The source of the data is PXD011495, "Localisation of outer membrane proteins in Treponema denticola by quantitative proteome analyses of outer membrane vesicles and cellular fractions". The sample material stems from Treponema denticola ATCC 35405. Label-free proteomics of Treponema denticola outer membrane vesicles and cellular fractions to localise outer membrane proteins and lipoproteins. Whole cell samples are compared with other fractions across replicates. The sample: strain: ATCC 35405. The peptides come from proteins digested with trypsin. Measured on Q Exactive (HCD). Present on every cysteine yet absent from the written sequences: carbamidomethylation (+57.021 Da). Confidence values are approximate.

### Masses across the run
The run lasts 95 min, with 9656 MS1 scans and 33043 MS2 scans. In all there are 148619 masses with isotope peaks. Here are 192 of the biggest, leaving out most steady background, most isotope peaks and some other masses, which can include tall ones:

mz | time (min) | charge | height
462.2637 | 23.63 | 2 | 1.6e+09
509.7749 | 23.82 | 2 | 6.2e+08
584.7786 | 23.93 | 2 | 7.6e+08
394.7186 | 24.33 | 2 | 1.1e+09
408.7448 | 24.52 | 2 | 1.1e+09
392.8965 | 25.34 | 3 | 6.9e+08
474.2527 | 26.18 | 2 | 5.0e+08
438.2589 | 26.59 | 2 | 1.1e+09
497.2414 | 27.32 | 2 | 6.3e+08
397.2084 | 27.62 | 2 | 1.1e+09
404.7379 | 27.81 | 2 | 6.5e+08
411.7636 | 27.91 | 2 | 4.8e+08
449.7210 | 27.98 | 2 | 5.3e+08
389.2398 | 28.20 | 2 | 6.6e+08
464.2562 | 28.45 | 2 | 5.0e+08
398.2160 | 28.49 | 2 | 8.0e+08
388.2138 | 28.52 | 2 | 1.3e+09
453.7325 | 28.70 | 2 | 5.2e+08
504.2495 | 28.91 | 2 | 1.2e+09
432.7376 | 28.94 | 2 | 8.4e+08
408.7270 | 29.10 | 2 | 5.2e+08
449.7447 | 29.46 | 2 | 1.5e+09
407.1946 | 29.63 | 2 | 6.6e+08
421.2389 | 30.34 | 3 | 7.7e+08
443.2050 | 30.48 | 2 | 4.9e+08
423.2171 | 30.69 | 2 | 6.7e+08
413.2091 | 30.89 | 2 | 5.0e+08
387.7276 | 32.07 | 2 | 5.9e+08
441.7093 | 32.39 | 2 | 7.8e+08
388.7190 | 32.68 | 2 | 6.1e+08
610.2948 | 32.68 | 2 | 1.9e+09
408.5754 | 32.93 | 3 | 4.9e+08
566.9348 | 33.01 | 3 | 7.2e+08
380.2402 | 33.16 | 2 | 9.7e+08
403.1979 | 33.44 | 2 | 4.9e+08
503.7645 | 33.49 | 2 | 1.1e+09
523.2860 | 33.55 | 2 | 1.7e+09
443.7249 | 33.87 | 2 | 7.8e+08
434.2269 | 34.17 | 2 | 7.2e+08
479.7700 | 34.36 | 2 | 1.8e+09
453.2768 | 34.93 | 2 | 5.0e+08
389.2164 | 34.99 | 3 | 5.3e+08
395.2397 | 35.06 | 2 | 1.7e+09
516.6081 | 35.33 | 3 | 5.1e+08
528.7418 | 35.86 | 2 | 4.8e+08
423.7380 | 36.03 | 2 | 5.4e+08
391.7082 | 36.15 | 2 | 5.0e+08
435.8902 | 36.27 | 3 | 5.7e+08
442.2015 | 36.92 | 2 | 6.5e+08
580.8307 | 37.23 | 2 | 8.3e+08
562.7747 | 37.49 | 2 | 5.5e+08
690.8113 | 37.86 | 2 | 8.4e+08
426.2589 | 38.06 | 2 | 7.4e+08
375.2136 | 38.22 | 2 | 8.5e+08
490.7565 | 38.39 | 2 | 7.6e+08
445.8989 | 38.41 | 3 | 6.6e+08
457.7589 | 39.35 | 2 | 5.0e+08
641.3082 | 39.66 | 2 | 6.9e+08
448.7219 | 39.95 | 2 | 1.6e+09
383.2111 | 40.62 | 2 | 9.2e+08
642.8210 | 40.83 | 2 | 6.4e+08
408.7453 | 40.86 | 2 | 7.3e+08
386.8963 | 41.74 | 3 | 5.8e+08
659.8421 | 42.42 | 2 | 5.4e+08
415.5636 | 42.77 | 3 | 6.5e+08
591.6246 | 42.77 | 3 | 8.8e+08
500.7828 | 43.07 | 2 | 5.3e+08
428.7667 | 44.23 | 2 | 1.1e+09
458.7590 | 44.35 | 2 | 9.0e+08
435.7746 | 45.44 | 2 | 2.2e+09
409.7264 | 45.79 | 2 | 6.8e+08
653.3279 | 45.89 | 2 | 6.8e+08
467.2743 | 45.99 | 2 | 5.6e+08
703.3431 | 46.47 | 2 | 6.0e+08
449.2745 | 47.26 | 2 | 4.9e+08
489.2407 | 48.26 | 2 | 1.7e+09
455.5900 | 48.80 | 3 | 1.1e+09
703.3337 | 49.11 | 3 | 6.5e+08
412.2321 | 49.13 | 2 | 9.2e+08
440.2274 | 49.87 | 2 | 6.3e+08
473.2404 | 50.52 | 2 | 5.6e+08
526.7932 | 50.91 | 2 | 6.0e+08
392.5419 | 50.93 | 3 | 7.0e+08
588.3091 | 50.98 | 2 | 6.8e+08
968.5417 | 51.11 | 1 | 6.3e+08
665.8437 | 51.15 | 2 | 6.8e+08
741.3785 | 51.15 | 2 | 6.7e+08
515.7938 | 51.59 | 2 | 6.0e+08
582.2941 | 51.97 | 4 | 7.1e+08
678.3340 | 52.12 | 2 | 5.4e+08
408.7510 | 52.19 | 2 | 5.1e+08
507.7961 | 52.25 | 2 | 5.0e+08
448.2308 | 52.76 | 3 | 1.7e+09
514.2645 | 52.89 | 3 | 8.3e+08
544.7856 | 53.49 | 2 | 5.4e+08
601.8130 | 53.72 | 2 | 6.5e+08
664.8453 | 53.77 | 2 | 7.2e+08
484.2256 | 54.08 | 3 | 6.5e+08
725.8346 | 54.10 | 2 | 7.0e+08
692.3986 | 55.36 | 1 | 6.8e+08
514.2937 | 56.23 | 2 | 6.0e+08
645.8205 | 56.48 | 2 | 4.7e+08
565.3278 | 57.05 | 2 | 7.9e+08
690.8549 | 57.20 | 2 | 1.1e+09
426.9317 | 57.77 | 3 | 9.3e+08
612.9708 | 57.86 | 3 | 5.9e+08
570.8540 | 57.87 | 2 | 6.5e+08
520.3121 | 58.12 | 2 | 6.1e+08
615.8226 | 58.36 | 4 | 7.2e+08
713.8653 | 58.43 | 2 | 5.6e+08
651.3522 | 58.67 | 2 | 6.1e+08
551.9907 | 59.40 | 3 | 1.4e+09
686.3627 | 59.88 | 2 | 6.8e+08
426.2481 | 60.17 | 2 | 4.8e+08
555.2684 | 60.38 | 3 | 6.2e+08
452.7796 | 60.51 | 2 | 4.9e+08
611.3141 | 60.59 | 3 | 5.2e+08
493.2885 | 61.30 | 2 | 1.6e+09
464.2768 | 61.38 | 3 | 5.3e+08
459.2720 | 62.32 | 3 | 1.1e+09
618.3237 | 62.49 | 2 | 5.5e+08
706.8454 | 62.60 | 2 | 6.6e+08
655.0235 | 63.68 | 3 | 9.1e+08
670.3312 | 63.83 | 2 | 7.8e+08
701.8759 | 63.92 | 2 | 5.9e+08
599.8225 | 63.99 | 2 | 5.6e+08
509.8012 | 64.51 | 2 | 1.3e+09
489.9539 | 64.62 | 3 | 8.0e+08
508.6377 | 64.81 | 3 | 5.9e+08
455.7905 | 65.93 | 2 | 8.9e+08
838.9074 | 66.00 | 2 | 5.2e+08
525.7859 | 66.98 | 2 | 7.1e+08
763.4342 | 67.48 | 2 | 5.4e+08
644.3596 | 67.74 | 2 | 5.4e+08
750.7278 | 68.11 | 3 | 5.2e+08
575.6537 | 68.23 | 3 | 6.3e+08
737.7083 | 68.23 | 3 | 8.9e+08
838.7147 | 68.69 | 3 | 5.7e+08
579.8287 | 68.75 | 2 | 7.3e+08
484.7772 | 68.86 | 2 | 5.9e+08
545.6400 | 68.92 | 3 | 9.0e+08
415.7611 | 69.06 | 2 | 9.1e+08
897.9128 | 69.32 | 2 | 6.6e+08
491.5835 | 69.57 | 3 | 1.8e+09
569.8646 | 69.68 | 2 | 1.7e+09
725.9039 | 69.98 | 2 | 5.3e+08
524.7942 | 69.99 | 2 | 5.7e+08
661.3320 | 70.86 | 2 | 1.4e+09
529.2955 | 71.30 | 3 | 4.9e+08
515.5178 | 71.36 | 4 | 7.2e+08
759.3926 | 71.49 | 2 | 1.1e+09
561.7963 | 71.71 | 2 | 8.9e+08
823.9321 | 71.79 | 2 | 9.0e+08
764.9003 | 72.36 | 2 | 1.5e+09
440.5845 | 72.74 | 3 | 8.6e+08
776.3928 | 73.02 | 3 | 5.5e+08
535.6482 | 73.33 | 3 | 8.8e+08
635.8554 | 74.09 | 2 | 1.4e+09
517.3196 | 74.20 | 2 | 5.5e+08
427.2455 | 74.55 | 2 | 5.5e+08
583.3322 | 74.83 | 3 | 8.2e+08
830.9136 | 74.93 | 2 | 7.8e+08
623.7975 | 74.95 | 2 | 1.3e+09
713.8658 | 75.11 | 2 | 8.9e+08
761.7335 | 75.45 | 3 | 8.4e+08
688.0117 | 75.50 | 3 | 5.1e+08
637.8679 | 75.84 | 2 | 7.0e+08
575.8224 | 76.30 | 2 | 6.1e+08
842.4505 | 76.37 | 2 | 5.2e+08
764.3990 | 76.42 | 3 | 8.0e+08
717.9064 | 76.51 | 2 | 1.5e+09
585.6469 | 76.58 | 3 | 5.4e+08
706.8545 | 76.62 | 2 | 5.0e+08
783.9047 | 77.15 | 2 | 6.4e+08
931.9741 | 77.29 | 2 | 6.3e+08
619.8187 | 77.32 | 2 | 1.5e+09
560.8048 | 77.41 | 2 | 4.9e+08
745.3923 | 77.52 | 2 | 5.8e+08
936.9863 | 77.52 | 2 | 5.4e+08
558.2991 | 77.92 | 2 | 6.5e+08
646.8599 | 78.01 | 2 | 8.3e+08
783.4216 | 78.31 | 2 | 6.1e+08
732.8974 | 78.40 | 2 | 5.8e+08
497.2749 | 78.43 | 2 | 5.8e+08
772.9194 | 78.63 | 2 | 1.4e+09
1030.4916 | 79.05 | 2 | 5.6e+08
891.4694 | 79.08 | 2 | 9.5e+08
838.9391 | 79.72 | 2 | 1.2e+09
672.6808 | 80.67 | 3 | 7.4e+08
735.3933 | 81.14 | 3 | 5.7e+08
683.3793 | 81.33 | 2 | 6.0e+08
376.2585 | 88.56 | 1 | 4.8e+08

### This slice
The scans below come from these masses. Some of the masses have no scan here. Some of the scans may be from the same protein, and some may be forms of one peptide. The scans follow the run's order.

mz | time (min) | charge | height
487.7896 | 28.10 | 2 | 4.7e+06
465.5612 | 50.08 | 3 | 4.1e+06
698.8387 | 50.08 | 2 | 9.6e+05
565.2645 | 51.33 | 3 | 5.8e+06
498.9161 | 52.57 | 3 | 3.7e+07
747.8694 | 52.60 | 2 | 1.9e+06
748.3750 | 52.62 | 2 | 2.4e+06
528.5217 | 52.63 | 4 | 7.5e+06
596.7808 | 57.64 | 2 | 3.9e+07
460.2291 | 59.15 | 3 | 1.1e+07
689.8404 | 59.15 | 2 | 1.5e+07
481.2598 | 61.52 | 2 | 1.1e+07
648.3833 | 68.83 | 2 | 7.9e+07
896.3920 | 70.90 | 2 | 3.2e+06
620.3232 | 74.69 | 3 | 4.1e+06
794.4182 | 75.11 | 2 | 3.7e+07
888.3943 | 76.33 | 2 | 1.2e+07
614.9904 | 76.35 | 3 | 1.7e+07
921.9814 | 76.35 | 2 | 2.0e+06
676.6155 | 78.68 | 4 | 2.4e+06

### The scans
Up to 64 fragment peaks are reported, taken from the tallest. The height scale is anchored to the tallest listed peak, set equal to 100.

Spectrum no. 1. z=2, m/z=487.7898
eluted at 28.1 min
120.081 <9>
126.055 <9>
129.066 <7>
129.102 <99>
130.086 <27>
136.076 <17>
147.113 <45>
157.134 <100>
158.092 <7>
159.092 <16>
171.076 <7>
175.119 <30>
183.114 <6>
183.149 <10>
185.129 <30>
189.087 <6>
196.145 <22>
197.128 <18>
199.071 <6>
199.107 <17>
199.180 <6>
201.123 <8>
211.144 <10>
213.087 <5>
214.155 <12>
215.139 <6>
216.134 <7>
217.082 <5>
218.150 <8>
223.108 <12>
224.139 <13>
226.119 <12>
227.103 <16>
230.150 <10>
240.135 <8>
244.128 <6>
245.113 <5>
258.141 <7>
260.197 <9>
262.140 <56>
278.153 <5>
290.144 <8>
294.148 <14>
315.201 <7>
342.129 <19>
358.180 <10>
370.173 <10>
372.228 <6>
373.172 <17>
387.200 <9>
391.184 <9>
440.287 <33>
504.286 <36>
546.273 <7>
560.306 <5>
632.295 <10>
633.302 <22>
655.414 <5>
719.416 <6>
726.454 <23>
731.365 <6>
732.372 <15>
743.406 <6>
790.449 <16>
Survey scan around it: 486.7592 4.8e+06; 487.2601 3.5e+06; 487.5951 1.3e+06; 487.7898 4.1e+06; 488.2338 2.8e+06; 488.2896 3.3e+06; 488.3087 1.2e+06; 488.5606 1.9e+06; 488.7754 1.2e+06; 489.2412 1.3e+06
Ion assignments:
y1-H2O+: 129.10
y1-NH3+: 130.09
y1+: 147.11
a2+: 157.13
b2+: 185.13
y2-CH4SO+: 230.15
y2+: 294.15
PIM(ox) internal: 358.18
y4-CH4SO+: 440.29
y4+: 504.29
y6-CH4SO+: 655.41
y6+: 719.42
y7-CH4SO+: 726.45
y7+: 790.45
Top candidate: AIASKPIM(ox)K
Probability: 0.99
Protein: Aminopeptidase (TDE_2337, Q73K83)

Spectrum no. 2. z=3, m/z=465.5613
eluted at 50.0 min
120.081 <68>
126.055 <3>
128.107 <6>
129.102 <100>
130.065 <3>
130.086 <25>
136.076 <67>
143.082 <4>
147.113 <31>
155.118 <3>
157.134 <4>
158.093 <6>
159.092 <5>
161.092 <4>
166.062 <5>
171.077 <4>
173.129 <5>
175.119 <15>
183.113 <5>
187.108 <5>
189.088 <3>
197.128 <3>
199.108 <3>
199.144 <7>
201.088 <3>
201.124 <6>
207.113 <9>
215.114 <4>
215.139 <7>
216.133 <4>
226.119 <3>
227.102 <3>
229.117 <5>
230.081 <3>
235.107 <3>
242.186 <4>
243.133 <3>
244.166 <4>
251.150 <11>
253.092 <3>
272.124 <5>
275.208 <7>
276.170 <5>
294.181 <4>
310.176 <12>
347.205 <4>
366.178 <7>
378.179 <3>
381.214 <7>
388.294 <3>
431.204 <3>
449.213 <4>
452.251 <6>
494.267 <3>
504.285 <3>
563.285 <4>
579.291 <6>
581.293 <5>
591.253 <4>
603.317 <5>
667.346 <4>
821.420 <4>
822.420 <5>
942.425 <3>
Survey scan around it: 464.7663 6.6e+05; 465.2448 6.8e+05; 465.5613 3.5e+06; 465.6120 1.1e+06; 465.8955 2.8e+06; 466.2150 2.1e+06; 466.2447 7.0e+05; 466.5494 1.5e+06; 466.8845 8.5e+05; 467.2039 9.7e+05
Ion assignments:
imm F: 120.08
y1-H2O+: 129.10
y1-NH3+: 130.09
imm Y: 136.08
AA internal: 143.08
y1+: 147.11
EA internal: 201.09
ID-CO internal: 201.12
AY-CO internal: 207.11
ID internal: 229.12
AY internal: 235.11
KI internal: 242.19
EAA internal: 272.12
b2+: 276.17
y2+: 310.18
y3+: 381.21
y4+: 452.25
b4+: 504.29
y5-H2O+: 563.29
y5+: 581.29
b5+: 667.35
y8-CH4SO+: 942.43
Top candidate: FKIDYM(ox)EAAYK
Probability: 0.99
Protein: Aminopeptidase (TDE_2337, Q73K83)

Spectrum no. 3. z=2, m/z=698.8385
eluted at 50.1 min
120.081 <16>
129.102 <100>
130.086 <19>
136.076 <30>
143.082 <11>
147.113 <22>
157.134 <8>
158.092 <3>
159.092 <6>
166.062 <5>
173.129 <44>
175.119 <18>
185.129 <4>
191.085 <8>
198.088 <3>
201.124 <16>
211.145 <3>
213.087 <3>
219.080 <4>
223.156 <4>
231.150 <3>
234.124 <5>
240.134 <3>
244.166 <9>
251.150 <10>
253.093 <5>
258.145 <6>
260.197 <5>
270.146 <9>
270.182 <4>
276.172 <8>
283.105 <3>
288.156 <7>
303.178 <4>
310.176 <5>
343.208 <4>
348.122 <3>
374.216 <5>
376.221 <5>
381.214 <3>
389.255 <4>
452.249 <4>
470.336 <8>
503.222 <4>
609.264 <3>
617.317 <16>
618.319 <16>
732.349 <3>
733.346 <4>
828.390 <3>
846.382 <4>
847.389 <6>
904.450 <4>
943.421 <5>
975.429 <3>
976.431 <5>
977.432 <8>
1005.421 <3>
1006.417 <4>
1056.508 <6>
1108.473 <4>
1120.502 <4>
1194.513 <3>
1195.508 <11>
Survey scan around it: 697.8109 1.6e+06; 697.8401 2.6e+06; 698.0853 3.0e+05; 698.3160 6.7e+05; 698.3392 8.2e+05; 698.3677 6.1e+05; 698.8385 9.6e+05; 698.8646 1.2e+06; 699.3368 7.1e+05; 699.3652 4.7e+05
Ion assignments:
imm F: 120.08
y1-H2O+: 129.10
y1-NH3+: 130.09
imm Y: 136.08
y1+: 147.11
b2+: 276.17
y2+: 310.18
M(ox)EA internal: 348.12
y3+: 381.21
b3+: 389.26
y4+: 452.25
b7+: 943.42
y8+: 1006.42
Top candidate: FKIDYM(ox)EAAYK via the M+2 peak
Probability: 0.99
Protein: Aminopeptidase (TDE_2337, Q73K83)

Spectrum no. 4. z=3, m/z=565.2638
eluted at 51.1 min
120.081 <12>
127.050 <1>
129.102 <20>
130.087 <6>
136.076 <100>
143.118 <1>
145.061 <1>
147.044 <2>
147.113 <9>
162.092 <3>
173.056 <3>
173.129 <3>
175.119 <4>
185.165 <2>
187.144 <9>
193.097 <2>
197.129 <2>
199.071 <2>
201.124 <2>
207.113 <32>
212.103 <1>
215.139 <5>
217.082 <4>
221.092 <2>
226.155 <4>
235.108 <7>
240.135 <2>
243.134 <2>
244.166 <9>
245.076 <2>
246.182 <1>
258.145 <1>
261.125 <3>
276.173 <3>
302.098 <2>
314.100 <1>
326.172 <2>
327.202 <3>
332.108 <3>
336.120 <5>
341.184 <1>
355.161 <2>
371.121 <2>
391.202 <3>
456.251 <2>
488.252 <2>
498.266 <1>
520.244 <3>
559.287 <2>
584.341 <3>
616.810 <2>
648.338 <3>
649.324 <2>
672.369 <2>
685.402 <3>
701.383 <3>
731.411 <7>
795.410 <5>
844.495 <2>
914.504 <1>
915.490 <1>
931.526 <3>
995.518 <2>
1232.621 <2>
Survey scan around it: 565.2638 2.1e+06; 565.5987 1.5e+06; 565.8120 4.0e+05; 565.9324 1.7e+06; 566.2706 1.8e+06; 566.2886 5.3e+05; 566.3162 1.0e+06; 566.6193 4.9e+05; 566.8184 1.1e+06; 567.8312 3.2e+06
Ion assignments:
imm F: 120.08
y1-H2O+: 129.10
y1-NH3+: 130.09
imm Y: 136.08
GD-CO internal: 145.06
y1+: 147.11
GD internal: 173.06
SI-CO internal: 173.13
YG-CO internal: 193.10
ES-H2O internal: 199.07
SI internal: 201.12
a2+: 207.11
ES internal: 217.08
YG internal: 221.09
y2-H2O+: 226.16
b2+: 235.11
KE-H2O internal: 240.14
y2+: 244.17
DE internal: 245.08
KE internal: 258.15
FK internal: 276.17
GDE internal: 302.10
DES-H2O internal: 314.10
y3-CH4SO+: 327.20
DES internal: 332.11
YGD internal: 336.12
y3+: 391.20
y8++: 498.27
y4+: 520.24
y5-CH4SO+: 584.34
y5+: 648.34
y6-CH4SO+: 731.41
y6+: 795.41
y7-CH4SO+: 844.50
y8-CH4SO+: 931.53
y8+: 995.52
y11-CH4SO+: 1232.62
Top candidate: YAYGDESIFKEM(ox)PK
Probability: 0.99
Protein: Aminopeptidase (TDE_2337, Q73K83)

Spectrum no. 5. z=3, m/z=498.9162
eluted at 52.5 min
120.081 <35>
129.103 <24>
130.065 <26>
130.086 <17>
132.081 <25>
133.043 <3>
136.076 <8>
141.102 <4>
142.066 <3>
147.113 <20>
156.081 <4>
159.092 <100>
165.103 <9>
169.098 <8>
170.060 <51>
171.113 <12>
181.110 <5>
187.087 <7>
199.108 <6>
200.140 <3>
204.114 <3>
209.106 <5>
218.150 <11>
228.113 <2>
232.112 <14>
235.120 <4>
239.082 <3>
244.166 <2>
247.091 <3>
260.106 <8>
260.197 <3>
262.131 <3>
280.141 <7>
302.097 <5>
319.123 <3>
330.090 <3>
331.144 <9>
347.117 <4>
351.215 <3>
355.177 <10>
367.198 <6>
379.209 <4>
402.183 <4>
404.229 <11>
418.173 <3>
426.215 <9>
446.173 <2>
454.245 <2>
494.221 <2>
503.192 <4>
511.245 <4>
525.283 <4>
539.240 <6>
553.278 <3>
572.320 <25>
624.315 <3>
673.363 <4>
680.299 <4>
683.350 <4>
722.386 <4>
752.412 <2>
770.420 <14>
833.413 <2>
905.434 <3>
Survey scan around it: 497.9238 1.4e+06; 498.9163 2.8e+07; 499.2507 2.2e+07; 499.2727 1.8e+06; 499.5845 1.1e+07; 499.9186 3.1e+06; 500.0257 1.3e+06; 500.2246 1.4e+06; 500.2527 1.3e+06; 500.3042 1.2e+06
Ion assignments:
y1-H2O+: 129.10
y1-NH3+: 130.09
imm C(cam): 133.04
y1+: 147.11
imm W: 159.09
y2-H2O+: 200.14
y2+: 218.15
AAH internal: 280.14
a2+: 319.12
CVA internal: 331.14
b2+: 347.12
PAW internal: 355.18
PTPA internal: 367.20
VAAH internal: 379.21
CVAA internal: 402.18
y3+: 404.23
PAWA internal: 426.22
y8++: 454.25
y10++: 525.28
PTPAW internal: 553.28
y5+: 572.32
PTPAWA internal: 624.32
y6+: 673.36
y7-H2O+: 752.41
y7+: 770.42
Top candidate: WCVAAHPTPAWAK
Probability: 0.99
Protein: Aminopeptidase (TDE_2337, Q73K83)

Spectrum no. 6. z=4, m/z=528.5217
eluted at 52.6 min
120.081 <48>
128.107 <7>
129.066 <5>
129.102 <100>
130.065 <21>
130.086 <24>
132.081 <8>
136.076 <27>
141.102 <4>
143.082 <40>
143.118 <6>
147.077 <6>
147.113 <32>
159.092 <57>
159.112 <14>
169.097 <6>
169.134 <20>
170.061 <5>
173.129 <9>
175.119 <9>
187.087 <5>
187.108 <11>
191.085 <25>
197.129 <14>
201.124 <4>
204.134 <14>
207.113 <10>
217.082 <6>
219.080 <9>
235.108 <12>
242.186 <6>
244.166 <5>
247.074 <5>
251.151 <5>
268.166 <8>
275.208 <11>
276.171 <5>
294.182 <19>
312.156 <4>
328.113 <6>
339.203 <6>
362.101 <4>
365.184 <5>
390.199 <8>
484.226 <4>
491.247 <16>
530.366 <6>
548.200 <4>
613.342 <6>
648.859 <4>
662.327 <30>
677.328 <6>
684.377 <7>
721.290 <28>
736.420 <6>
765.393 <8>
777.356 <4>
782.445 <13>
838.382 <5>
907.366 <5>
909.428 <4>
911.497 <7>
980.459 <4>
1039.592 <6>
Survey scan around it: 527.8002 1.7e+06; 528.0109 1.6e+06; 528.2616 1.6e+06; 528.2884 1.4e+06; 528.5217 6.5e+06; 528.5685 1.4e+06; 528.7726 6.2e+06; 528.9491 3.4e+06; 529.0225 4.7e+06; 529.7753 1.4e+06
Ion assignments:
y1-H2O+: 129.10
y1-NH3+: 130.09
y1+: 147.11
imm W: 159.09
a2+: 159.11
b2-H2O+: 169.10
b2+: 187.11
PVA internal: 268.17
y2+: 275.21
DPV internal: 312.16
DDP internal: 328.11
PVAA internal: 339.20
MDD internal: 362.10
y5+: 530.37
b5+: 548.20
y10++: 613.34
y11++: 648.86
y12++: 684.38
y8+: 911.50
y9+: 1039.59
Top candidate: VSMDDPVAAWKEHDAALKK
Probability: 0.99
Protein: Aminopeptidase (TDE_2337, Q73K83)
Likely also present: NDRGYDWWTGEGK [z=3] - y2+ 204.13, y4+ 390.20, y5+ 491.25, y6+ 677.33, b6+ 721.29, b7+ 907.37

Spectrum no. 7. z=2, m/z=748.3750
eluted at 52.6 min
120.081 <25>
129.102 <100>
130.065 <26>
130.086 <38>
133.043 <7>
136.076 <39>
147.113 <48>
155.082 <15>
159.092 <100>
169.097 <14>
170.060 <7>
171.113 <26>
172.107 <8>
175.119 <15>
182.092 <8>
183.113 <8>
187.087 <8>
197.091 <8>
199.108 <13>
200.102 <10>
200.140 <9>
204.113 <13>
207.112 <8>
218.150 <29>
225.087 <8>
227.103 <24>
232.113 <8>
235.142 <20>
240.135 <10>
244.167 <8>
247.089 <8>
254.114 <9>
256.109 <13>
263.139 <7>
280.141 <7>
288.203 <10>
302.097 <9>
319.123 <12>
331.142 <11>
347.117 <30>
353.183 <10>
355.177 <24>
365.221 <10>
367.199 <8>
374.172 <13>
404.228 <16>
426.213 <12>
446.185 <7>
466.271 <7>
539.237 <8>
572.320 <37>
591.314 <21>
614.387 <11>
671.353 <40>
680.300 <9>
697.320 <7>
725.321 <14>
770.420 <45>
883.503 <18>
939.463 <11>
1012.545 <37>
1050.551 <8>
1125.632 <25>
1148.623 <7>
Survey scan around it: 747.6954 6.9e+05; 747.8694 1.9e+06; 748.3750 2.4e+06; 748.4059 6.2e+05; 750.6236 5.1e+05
Ion assignments:
y1-H2O+: 129.10
y1-NH3+: 130.09
imm C(cam): 133.04
y1+: 147.11
imm W: 159.09
y2-H2O+: 200.14
y2+: 218.15
AAH internal: 280.14
a2+: 319.12
CVA internal: 331.14
b2+: 347.12
PAW internal: 355.18
PTPA internal: 367.20
y3+: 404.23
PAWA internal: 426.21
b3+: 446.19
y5+: 572.32
a6+: 697.32
b6+: 725.32
y7+: 770.42
y11+: 1148.62
Top candidate: WCVAAHPTPAWAK via the M+1 peak
Probability: 0.99
Protein: Aminopeptidase (TDE_2337, Q73K83)

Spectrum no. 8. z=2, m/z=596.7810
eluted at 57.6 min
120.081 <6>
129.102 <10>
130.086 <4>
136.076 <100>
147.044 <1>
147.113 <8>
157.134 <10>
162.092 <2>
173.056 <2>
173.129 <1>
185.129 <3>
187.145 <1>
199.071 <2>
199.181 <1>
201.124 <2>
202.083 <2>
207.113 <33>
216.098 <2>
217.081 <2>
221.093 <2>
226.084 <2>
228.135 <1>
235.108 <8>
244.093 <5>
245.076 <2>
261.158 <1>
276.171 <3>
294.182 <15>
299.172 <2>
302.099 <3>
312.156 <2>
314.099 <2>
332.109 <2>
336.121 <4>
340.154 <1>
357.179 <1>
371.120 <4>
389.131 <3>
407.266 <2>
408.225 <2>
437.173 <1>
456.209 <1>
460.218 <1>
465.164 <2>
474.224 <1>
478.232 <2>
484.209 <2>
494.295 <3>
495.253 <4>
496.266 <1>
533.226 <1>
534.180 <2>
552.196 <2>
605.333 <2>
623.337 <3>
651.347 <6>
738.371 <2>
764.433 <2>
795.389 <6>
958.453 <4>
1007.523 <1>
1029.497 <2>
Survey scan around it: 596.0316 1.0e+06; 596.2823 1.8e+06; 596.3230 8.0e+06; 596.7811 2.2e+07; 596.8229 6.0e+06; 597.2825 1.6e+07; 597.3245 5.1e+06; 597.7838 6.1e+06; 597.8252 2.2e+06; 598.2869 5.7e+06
Against scan 4, this peptide measures about 501.22 Da lighter. Shared peaks include that scan's b2+ and y1+. Moved by the same mass: scan 4's y6+ to 294.18 (y2+ here), y8+ to 494.30 (y4+ here).
Ion assignments:
imm F: 120.08
y1-H2O+: 129.10
y1-NH3+: 130.09
imm Y: 136.08
y1+: 147.11
GD internal: 173.06
SI-CO internal: 173.13
ES-H2O internal: 199.07
SI internal: 201.12
a2+: 207.11
ES internal: 217.08
YG internal: 221.09
b2+: 235.11
DE internal: 245.08
IF internal: 261.16
y2-H2O+: 276.17
y2+: 294.18
GDE internal: 302.10
DES-H2O internal: 314.10
DES internal: 332.11
YGD internal: 336.12
GDES internal: 389.13
y3+: 407.27
YGDE internal: 465.16
y4+: 494.30
y5-H2O+: 605.33
y5+: 623.34
y6+: 738.37
y7+: 795.39
y8+: 958.45
y9+: 1029.50
Top candidate: YAYGDESIFK
Probability: 0.99
Protein: Aminopeptidase (TDE_2337, Q73K83)

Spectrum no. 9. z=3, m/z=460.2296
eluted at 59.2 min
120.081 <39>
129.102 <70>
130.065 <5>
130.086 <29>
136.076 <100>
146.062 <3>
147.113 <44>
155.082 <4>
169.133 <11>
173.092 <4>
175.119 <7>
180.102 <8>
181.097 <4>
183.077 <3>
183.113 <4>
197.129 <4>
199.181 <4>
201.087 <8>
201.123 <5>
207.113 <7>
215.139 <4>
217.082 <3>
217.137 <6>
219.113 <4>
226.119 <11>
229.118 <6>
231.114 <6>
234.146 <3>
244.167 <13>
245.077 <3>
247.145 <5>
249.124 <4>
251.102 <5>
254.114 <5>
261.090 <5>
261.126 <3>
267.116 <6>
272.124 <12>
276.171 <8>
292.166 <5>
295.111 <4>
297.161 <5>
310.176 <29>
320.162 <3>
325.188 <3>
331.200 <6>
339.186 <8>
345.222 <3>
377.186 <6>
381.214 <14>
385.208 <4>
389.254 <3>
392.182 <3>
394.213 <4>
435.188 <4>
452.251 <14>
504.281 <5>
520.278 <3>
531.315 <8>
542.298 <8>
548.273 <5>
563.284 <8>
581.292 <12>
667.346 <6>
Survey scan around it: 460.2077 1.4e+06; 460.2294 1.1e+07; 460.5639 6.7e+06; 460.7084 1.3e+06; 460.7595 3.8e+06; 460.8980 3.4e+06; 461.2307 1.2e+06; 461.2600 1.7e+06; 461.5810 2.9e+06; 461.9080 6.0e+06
Against scan 2, the neutral mass is about 16.00 Da lighter. Shared peaks include that scan's b2+, b4+, b5+, y1+, y2+, y3+, y4+ and y5+.
Ion assignments:
imm F: 120.08
y1-H2O+: 129.10
y1-NH3+: 130.09
imm Y: 136.08
y1+: 147.11
EA-CO internal: 173.09
EA-H2O internal: 183.08
EA internal: 201.09
ID-CO internal: 201.12
ID internal: 229.12
EAA-H2O internal: 254.11
ME internal: 261.09
YM-CO internal: 267.12
EAA internal: 272.12
b2+: 276.17
y2-H2O+: 292.17
YM internal: 295.11
y2+: 310.18
y3+: 381.21
b3+: 389.25
IDY internal: 392.18
EAAY internal: 435.19
y4+: 452.25
b4+: 504.28
KIDY internal: 520.28
y5-H2O+: 563.28
y5+: 581.29
b5+: 667.35
Top candidate: FKIDYMEAAYK
Probability: 0.99
Protein: Aminopeptidase (TDE_2337, Q73K83)

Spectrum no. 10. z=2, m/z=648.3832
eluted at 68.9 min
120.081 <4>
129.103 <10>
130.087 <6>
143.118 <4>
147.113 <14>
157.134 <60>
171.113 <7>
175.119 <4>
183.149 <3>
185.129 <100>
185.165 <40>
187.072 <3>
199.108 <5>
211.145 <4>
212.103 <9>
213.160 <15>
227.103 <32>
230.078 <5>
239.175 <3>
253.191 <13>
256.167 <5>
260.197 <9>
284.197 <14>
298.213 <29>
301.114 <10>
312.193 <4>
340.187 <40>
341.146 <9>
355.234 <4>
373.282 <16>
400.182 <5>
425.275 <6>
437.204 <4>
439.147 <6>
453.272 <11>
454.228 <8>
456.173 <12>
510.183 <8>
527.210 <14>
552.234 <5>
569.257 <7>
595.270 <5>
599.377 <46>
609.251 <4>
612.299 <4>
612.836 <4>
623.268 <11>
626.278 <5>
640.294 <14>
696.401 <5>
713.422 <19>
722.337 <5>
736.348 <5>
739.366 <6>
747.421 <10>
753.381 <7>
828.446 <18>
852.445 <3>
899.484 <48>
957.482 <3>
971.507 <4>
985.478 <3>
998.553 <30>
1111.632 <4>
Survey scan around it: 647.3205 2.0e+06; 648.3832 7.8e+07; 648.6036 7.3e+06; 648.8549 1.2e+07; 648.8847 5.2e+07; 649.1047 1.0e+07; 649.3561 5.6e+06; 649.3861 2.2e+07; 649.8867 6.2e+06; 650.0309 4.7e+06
Ion assignments:
y1-H2O+: 129.10
y1-NH3+: 130.09
VA-CO internal: 143.12
y1+: 147.11
a2+: 157.13
VA internal: 171.11
b2+: 185.13
IV-CO internal: 185.17
AD internal: 187.07
PE-CO internal: 199.11
NP internal: 212.10
IV internal: 213.16
PE internal: 227.10
DN internal: 230.08
y2+: 260.20
AIV internal: 284.20
b3+: 298.21
ADN internal: 301.11
PEL internal: 340.19
NPE internal: 341.15
AIVA internal: 355.23
y3+: 373.28
VADN internal: 400.18
PELL internal: 453.27
NPEL internal: 454.23
DNPE internal: 456.17
y5+: 599.38
y6-NH3+: 696.40
y6+: 713.42
y7+: 828.45
y8+: 899.48
y9+: 998.55
y10+: 1111.63
Top candidate: LAIVADNPELLK
Probability: 0.99
Protein: Aminopeptidase (TDE_2337, Q73K83)

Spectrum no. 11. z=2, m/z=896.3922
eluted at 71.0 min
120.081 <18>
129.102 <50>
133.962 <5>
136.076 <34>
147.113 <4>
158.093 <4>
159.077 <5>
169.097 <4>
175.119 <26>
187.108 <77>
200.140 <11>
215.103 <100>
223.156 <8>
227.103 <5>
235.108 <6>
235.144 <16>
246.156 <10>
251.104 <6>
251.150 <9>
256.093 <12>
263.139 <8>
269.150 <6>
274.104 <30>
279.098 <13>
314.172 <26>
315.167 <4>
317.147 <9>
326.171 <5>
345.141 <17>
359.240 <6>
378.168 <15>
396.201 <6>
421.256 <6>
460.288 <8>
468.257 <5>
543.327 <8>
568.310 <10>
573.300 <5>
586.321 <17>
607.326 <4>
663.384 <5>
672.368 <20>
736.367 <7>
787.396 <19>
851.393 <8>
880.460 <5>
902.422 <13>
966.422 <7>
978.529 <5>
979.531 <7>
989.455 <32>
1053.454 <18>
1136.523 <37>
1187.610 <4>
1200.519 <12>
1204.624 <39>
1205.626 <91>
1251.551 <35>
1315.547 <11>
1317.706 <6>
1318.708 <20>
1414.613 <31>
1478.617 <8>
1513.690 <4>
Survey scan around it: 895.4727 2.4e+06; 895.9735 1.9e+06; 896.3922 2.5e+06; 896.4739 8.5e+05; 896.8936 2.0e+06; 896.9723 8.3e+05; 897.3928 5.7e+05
Ion assignments:
imm F: 120.08
imm Y: 136.08
y1-NH3+: 158.09
y1+: 175.12
a2+: 187.11
b2+: 215.10
y2+: 246.16
b3+: 314.17
y3+: 359.24
VYD internal: 378.17
y4+: 460.29
y5-CH4SO+: 543.33
y5+: 607.33
y6-CH4SO+: 672.37
y6+: 736.37
y7-CH4SO+: 787.40
y7+: 851.39
y8-CH4SO+: 902.42
y8+: 966.42
y9-CH4SO+: 989.46
y9+: 1053.45
y10-CH4SO+: 1136.52
y10+: 1200.52
y11-CH4SO+: 1251.55
y11+: 1315.55
y12-CH4SO+: 1414.61
y12+: 1478.62
y13-CH4SO+: 1513.69
Top candidate: DVVYDFSDDEM(ox)TLAR
Probability: 0.99
Protein: Aminopeptidase (TDE_2337, Q73K83)
Likely also present: ASDAKLPEVSELEFVR [z=2] - b2+ 159.08, b3+ 274.10, b4+ 345.14, y3+ 421.26, b6+ 586.32, y5+ 663.38, y8+ 978.53, y10+ 1204.62, y11+ 1317.71

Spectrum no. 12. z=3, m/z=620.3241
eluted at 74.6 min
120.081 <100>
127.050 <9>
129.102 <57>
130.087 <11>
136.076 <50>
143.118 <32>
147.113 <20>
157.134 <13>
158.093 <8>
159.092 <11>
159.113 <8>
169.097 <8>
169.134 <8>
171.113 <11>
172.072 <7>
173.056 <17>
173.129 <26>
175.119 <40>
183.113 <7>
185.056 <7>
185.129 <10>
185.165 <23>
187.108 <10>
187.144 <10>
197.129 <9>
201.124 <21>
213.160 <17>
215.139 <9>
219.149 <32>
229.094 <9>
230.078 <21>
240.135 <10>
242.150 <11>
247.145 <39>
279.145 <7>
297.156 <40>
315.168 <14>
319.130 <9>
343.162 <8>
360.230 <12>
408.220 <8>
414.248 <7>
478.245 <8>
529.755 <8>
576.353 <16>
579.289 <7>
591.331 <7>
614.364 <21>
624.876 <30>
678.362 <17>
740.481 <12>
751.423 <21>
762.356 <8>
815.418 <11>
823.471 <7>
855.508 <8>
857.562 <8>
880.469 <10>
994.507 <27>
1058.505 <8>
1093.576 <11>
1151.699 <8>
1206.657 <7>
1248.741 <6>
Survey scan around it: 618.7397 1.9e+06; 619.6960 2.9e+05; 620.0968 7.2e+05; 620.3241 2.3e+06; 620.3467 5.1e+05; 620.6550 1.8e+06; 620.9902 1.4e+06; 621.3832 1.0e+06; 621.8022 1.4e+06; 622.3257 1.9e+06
Ion assignments:
imm F: 120.08
y1-NH3+: 158.09
b2+: 173.06
y1+: 175.12
b3+: 230.08
a4+: 315.17
b4+: 343.16
IFV internal: 360.23
y4-CH4SO+: 414.25
y4+: 478.25
y9++: 529.76
y10++: 579.29
y5+: 591.33
y6-CH4SO+: 614.36
y6+: 678.36
y7-CH4SO+: 751.42
y7+: 815.42
y8-CH4SO+: 880.47
y9-CH4SO+: 994.51
y9+: 1058.51
y10-CH4SO+: 1093.58
y11-CH4SO+: 1206.66
Top candidate: GDGIFVLVNEHSIGM(ox)VR
Probability: 0.99
Protein: Aminopeptidase (TDE_2337, Q73K83)

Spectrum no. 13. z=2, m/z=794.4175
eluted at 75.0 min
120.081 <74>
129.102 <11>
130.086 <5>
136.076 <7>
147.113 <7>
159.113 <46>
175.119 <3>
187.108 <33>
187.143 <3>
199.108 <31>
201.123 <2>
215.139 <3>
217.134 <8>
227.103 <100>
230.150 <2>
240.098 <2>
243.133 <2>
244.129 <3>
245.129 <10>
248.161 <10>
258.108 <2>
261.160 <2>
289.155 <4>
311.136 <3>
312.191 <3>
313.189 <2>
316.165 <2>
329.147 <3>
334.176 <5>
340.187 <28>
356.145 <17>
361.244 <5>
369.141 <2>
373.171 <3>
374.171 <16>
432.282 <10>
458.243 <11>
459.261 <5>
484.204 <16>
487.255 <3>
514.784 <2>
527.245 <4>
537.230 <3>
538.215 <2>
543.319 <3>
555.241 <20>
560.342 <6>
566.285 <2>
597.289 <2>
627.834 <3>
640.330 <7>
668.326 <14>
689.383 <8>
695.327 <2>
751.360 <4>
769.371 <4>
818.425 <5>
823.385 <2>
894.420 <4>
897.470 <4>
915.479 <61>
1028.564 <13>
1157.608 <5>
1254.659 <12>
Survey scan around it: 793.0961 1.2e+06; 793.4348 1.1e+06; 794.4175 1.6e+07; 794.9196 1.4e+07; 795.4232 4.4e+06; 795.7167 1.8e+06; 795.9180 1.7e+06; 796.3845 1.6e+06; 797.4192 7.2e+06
Ion assignments:
imm F: 120.08
y1-H2O+: 129.10
y1-NH3+: 130.09
y1+: 147.11
a2+: 159.11
b2+: 187.11
LT-CO internal: 187.14
PE-CO internal: 199.11
LT internal: 215.14
FP-CO internal: 217.13
PE internal: 227.10
y2-H2O+: 230.15
EQ-H2O internal: 240.10
EL internal: 243.13
FP internal: 245.13
y2+: 248.16
EQ internal: 258.11
EQA-H2O internal: 311.14
QAL internal: 313.19
b3-H2O+: 316.17
EQA internal: 329.15
b3+: 334.18
PEL internal: 340.19
PEE internal: 356.15
y3+: 361.24
FPE internal: 374.17
y4+: 432.28
y8++: 458.24
PEEQ internal: 484.20
FPEL internal: 487.26
y9++: 514.78
y5-NH3+: 543.32
PEEQA internal: 555.24
y5+: 560.34
PELPE internal: 566.29
y11++: 627.83
PEEQAL internal: 668.33
y6+: 689.38
PELPEE internal: 695.33
y7+: 818.43
y8-H2O+: 897.47
y8+: 915.48
y9+: 1028.56
y10+: 1157.61
y11+: 1254.66
Top candidate: SVFPELPEEQALTK
Probability: 0.99
Protein: Aminopeptidase (TDE_2337, Q73K83)

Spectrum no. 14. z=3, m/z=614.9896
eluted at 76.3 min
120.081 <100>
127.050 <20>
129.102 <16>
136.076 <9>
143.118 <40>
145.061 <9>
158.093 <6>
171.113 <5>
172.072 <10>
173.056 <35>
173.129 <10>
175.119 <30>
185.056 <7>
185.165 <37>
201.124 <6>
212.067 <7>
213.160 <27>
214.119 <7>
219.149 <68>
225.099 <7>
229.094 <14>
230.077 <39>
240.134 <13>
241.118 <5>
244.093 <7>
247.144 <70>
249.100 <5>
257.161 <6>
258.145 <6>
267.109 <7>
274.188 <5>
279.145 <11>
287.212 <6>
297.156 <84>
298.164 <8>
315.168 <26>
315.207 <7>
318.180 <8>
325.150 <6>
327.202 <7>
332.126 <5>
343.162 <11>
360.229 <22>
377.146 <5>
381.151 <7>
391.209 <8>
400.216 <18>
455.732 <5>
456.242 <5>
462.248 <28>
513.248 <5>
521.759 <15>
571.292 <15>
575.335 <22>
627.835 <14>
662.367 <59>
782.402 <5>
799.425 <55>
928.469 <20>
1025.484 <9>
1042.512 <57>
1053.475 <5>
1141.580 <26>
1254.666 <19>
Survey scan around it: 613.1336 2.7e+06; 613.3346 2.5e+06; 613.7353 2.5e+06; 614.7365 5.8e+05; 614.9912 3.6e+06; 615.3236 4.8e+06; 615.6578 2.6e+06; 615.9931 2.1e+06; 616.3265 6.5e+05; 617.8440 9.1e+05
Against scan 12, this peptide measures about 16.00 Da lighter. The peaks in common include that scan's b2+, b3+, b4+ and y1+. Moved by the same mass: scan 12's y4+ to 462.25, y5+ to 575.34, y6+ to 662.37, y7+ to 799.43, y9+ to 1042.51.
Ion assignments:
imm F: 120.08
GI-CO internal: 143.12
a2+: 145.06
y1-NH3+: 158.09
GI internal: 171.11
b2+: 173.06
SI-CO internal: 173.13
y1+: 175.12
VL-CO internal: 185.17
SI internal: 201.12
b3-H2O+: 212.07
VL internal: 213.16
VN internal: 214.12
FV-CO internal: 219.15
HS internal: 225.10
b3+: 230.08
SIG-H2O internal: 240.13
NE internal: 244.09
FV internal: 247.14
EH-H2O internal: 249.10
y2-NH3+: 257.16
SIG internal: 258.15
EH internal: 267.11
y2+: 274.19
a4+: 315.17
GIF internal: 318.18
b4-H2O+: 325.15
LVN internal: 327.20
b4+: 343.16
IFV internal: 360.23
NEH internal: 381.15
y7-H2O++: 391.21
y7++: 400.22
y8-H2O++: 455.73
LVNE internal: 456.24
y4+: 462.25
y9-NH3++: 513.25
y9++: 521.76
y10++: 571.29
y5+: 575.34
y11++: 627.84
y6+: 662.37
y7-NH3+: 782.40
y7+: 799.43
y8+: 928.47
y9-NH3+: 1025.48
y9+: 1042.51
y10+: 1141.58
y11+: 1254.67
Top candidate: GDGIFVLVNEHSIGMVR
Probability: 0.99
Protein: Aminopeptidase (TDE_2337, Q73K83)

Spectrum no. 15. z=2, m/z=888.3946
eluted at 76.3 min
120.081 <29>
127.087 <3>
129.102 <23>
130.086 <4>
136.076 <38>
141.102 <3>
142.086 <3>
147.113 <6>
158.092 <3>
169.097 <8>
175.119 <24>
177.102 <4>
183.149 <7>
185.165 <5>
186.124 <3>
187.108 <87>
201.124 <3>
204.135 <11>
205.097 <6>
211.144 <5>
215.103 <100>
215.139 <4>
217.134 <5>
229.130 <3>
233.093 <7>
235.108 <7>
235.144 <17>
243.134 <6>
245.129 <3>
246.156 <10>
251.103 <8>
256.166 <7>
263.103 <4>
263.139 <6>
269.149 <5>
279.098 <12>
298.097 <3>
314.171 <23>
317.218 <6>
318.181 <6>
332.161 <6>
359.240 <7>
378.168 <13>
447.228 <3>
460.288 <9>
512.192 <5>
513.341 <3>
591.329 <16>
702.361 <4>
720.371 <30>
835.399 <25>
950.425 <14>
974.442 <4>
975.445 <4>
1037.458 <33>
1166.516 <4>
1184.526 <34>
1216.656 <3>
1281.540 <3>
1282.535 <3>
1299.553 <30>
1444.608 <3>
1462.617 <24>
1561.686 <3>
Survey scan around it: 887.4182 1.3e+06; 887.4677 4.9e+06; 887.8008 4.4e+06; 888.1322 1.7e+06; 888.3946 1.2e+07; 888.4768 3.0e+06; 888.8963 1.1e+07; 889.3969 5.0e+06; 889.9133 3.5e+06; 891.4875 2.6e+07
Relative to scan 11, the neutral mass is about 16.00 Da lighter. Recurring here: that scan's b2+, b3+, y1+, y2+, y3+ and y4+. Moved by the same mass: that scan's y5+ to 591.33, y6+ to 720.37, y7+ to 835.40, y8+ to 950.43, y9+ to 1037.46.
Ion assignments:
imm F: 120.08
imm Y: 136.08
y1-NH3+: 158.09
y1+: 175.12
a2+: 187.11
b2+: 215.10
TL internal: 215.14
y2-NH3+: 229.13
FS internal: 235.11
VY-CO internal: 235.14
y2+: 246.16
YD-CO internal: 251.10
DF internal: 263.10
VY internal: 263.14
YD internal: 279.10
b3+: 314.17
y3+: 359.24
VYD internal: 378.17
y4+: 460.29
y5+: 591.33
y6-H2O+: 702.36
y6+: 720.37
y7+: 835.40
y8+: 950.43
y9+: 1037.46
y10-H2O+: 1166.52
y10+: 1184.53
y11-H2O+: 1281.54
y11-NH3+: 1282.54
y11+: 1299.55
y12-H2O+: 1444.61
y12+: 1462.62
y13+: 1561.69
Top candidate: DVVYDFSDDEMTLAR
Probability: 0.99
Protein: Aminopeptidase (TDE_2337, Q73K83)

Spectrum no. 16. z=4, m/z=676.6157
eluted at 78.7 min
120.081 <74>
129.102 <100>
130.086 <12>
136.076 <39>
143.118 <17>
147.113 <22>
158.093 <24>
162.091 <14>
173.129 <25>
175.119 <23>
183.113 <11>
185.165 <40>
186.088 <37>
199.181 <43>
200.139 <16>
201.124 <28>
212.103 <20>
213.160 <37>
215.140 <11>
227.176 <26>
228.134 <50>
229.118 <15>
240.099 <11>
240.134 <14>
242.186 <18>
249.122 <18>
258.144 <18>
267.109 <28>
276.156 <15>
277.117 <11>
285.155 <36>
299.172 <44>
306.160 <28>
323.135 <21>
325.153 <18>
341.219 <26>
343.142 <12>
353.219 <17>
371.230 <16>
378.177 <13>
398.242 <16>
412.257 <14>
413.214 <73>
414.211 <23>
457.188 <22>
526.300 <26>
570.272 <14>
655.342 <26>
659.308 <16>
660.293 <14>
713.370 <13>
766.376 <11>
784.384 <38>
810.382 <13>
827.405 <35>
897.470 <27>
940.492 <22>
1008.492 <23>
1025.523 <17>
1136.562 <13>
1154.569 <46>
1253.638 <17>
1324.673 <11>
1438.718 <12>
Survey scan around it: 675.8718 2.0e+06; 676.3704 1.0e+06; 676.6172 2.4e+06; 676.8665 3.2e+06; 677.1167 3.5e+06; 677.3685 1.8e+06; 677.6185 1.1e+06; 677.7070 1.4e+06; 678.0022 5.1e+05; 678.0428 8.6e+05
Ion assignments:
y1-H2O+: 129.10
y1-NH3+: 130.09
y1+: 147.11
b2+: 242.19
y2-H2O+: 258.14
y2+: 276.16
NAV internal: 285.16
INA internal: 299.17
IIN internal: 341.22
PNM internal: 343.14
b3-H2O+: 353.22
b3+: 371.23
INAV internal: 398.24
IINA internal: 412.26
y3+: 413.21
b7++: 414.21
PNMN internal: 457.19
y4+: 526.30
PNMNI internal: 570.27
y5+: 655.34
b6+: 713.37
y6-H2O+: 766.38
y6+: 784.38
b7-NH3+: 810.38
b7+: 827.41
y7+: 897.47
b8+: 940.49
y8-NH3+: 1008.49
y8+: 1025.52
y9-H2O+: 1136.56
y9+: 1154.57
y10+: 1253.64
y11+: 1324.67
y12+: 1438.72
Top candidate: LKEPNMNIVIINAVEQIEEIHEK
Probability: 0.99
Protein: Thymidylate kinase (tmk, Q73JH6)

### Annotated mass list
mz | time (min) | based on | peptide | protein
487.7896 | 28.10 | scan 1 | AIASKPIM(ox)K | Aminopeptidase (Q73K83)
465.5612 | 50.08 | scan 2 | FKIDYM(ox)EAAYK | Aminopeptidase (Q73K83)
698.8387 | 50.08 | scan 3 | FKIDYM(ox)EAAYK via the M+2 peak | Aminopeptidase (Q73K83)
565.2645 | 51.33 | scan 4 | YAYGDESIFKEM(ox)PK | Aminopeptidase (Q73K83)
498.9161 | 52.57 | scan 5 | WCVAAHPTPAWAK | Aminopeptidase (Q73K83)
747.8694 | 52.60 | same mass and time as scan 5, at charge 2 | WCVAAHPTPAWAK | Aminopeptidase (Q73K83)
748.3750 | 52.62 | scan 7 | WCVAAHPTPAWAK via the M+1 peak | Aminopeptidase (Q73K83)
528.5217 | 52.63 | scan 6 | VSMDDPVAAWKEHDAALKK | Aminopeptidase (Q73K83)
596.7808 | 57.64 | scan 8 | YAYGDESIFK | Aminopeptidase (Q73K83)
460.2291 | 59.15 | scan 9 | FKIDYMEAAYK | Aminopeptidase (Q73K83)
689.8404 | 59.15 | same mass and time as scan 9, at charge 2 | FKIDYMEAAYK | Aminopeptidase (Q73K83)
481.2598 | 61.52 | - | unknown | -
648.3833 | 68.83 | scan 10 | LAIVADNPELLK | Aminopeptidase (Q73K83)
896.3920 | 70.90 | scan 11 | DVVYDFSDDEM(ox)TLAR | Aminopeptidase (Q73K83)
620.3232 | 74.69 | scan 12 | GDGIFVLVNEHSIGM(ox)VR | Aminopeptidase (Q73K83)
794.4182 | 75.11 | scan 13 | SVFPELPEEQALTK | Aminopeptidase (Q73K83)
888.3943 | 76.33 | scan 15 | DVVYDFSDDEMTLAR | Aminopeptidase (Q73K83)
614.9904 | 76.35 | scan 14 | GDGIFVLVNEHSIGMVR | Aminopeptidase (Q73K83)
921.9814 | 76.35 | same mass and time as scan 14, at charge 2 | GDGIFVLVNEHSIGMVR | Aminopeptidase (Q73K83)
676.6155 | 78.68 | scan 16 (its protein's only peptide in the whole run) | LKEPNMNIVIINAVEQIEEIHEK | tmk (rests on one peptide)

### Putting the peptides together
- Scans 1, 2, 3, 4, 5, 6, 7, 8, 9, 10, 11, 12, 13, 14 and 15: 10 peptides of Aminopeptidase (TDE_2337, Q73K83). These scans cover residues 24-40, 53-92, 98-109, 124-132, 141-167 and 178-196 of its 409 residues.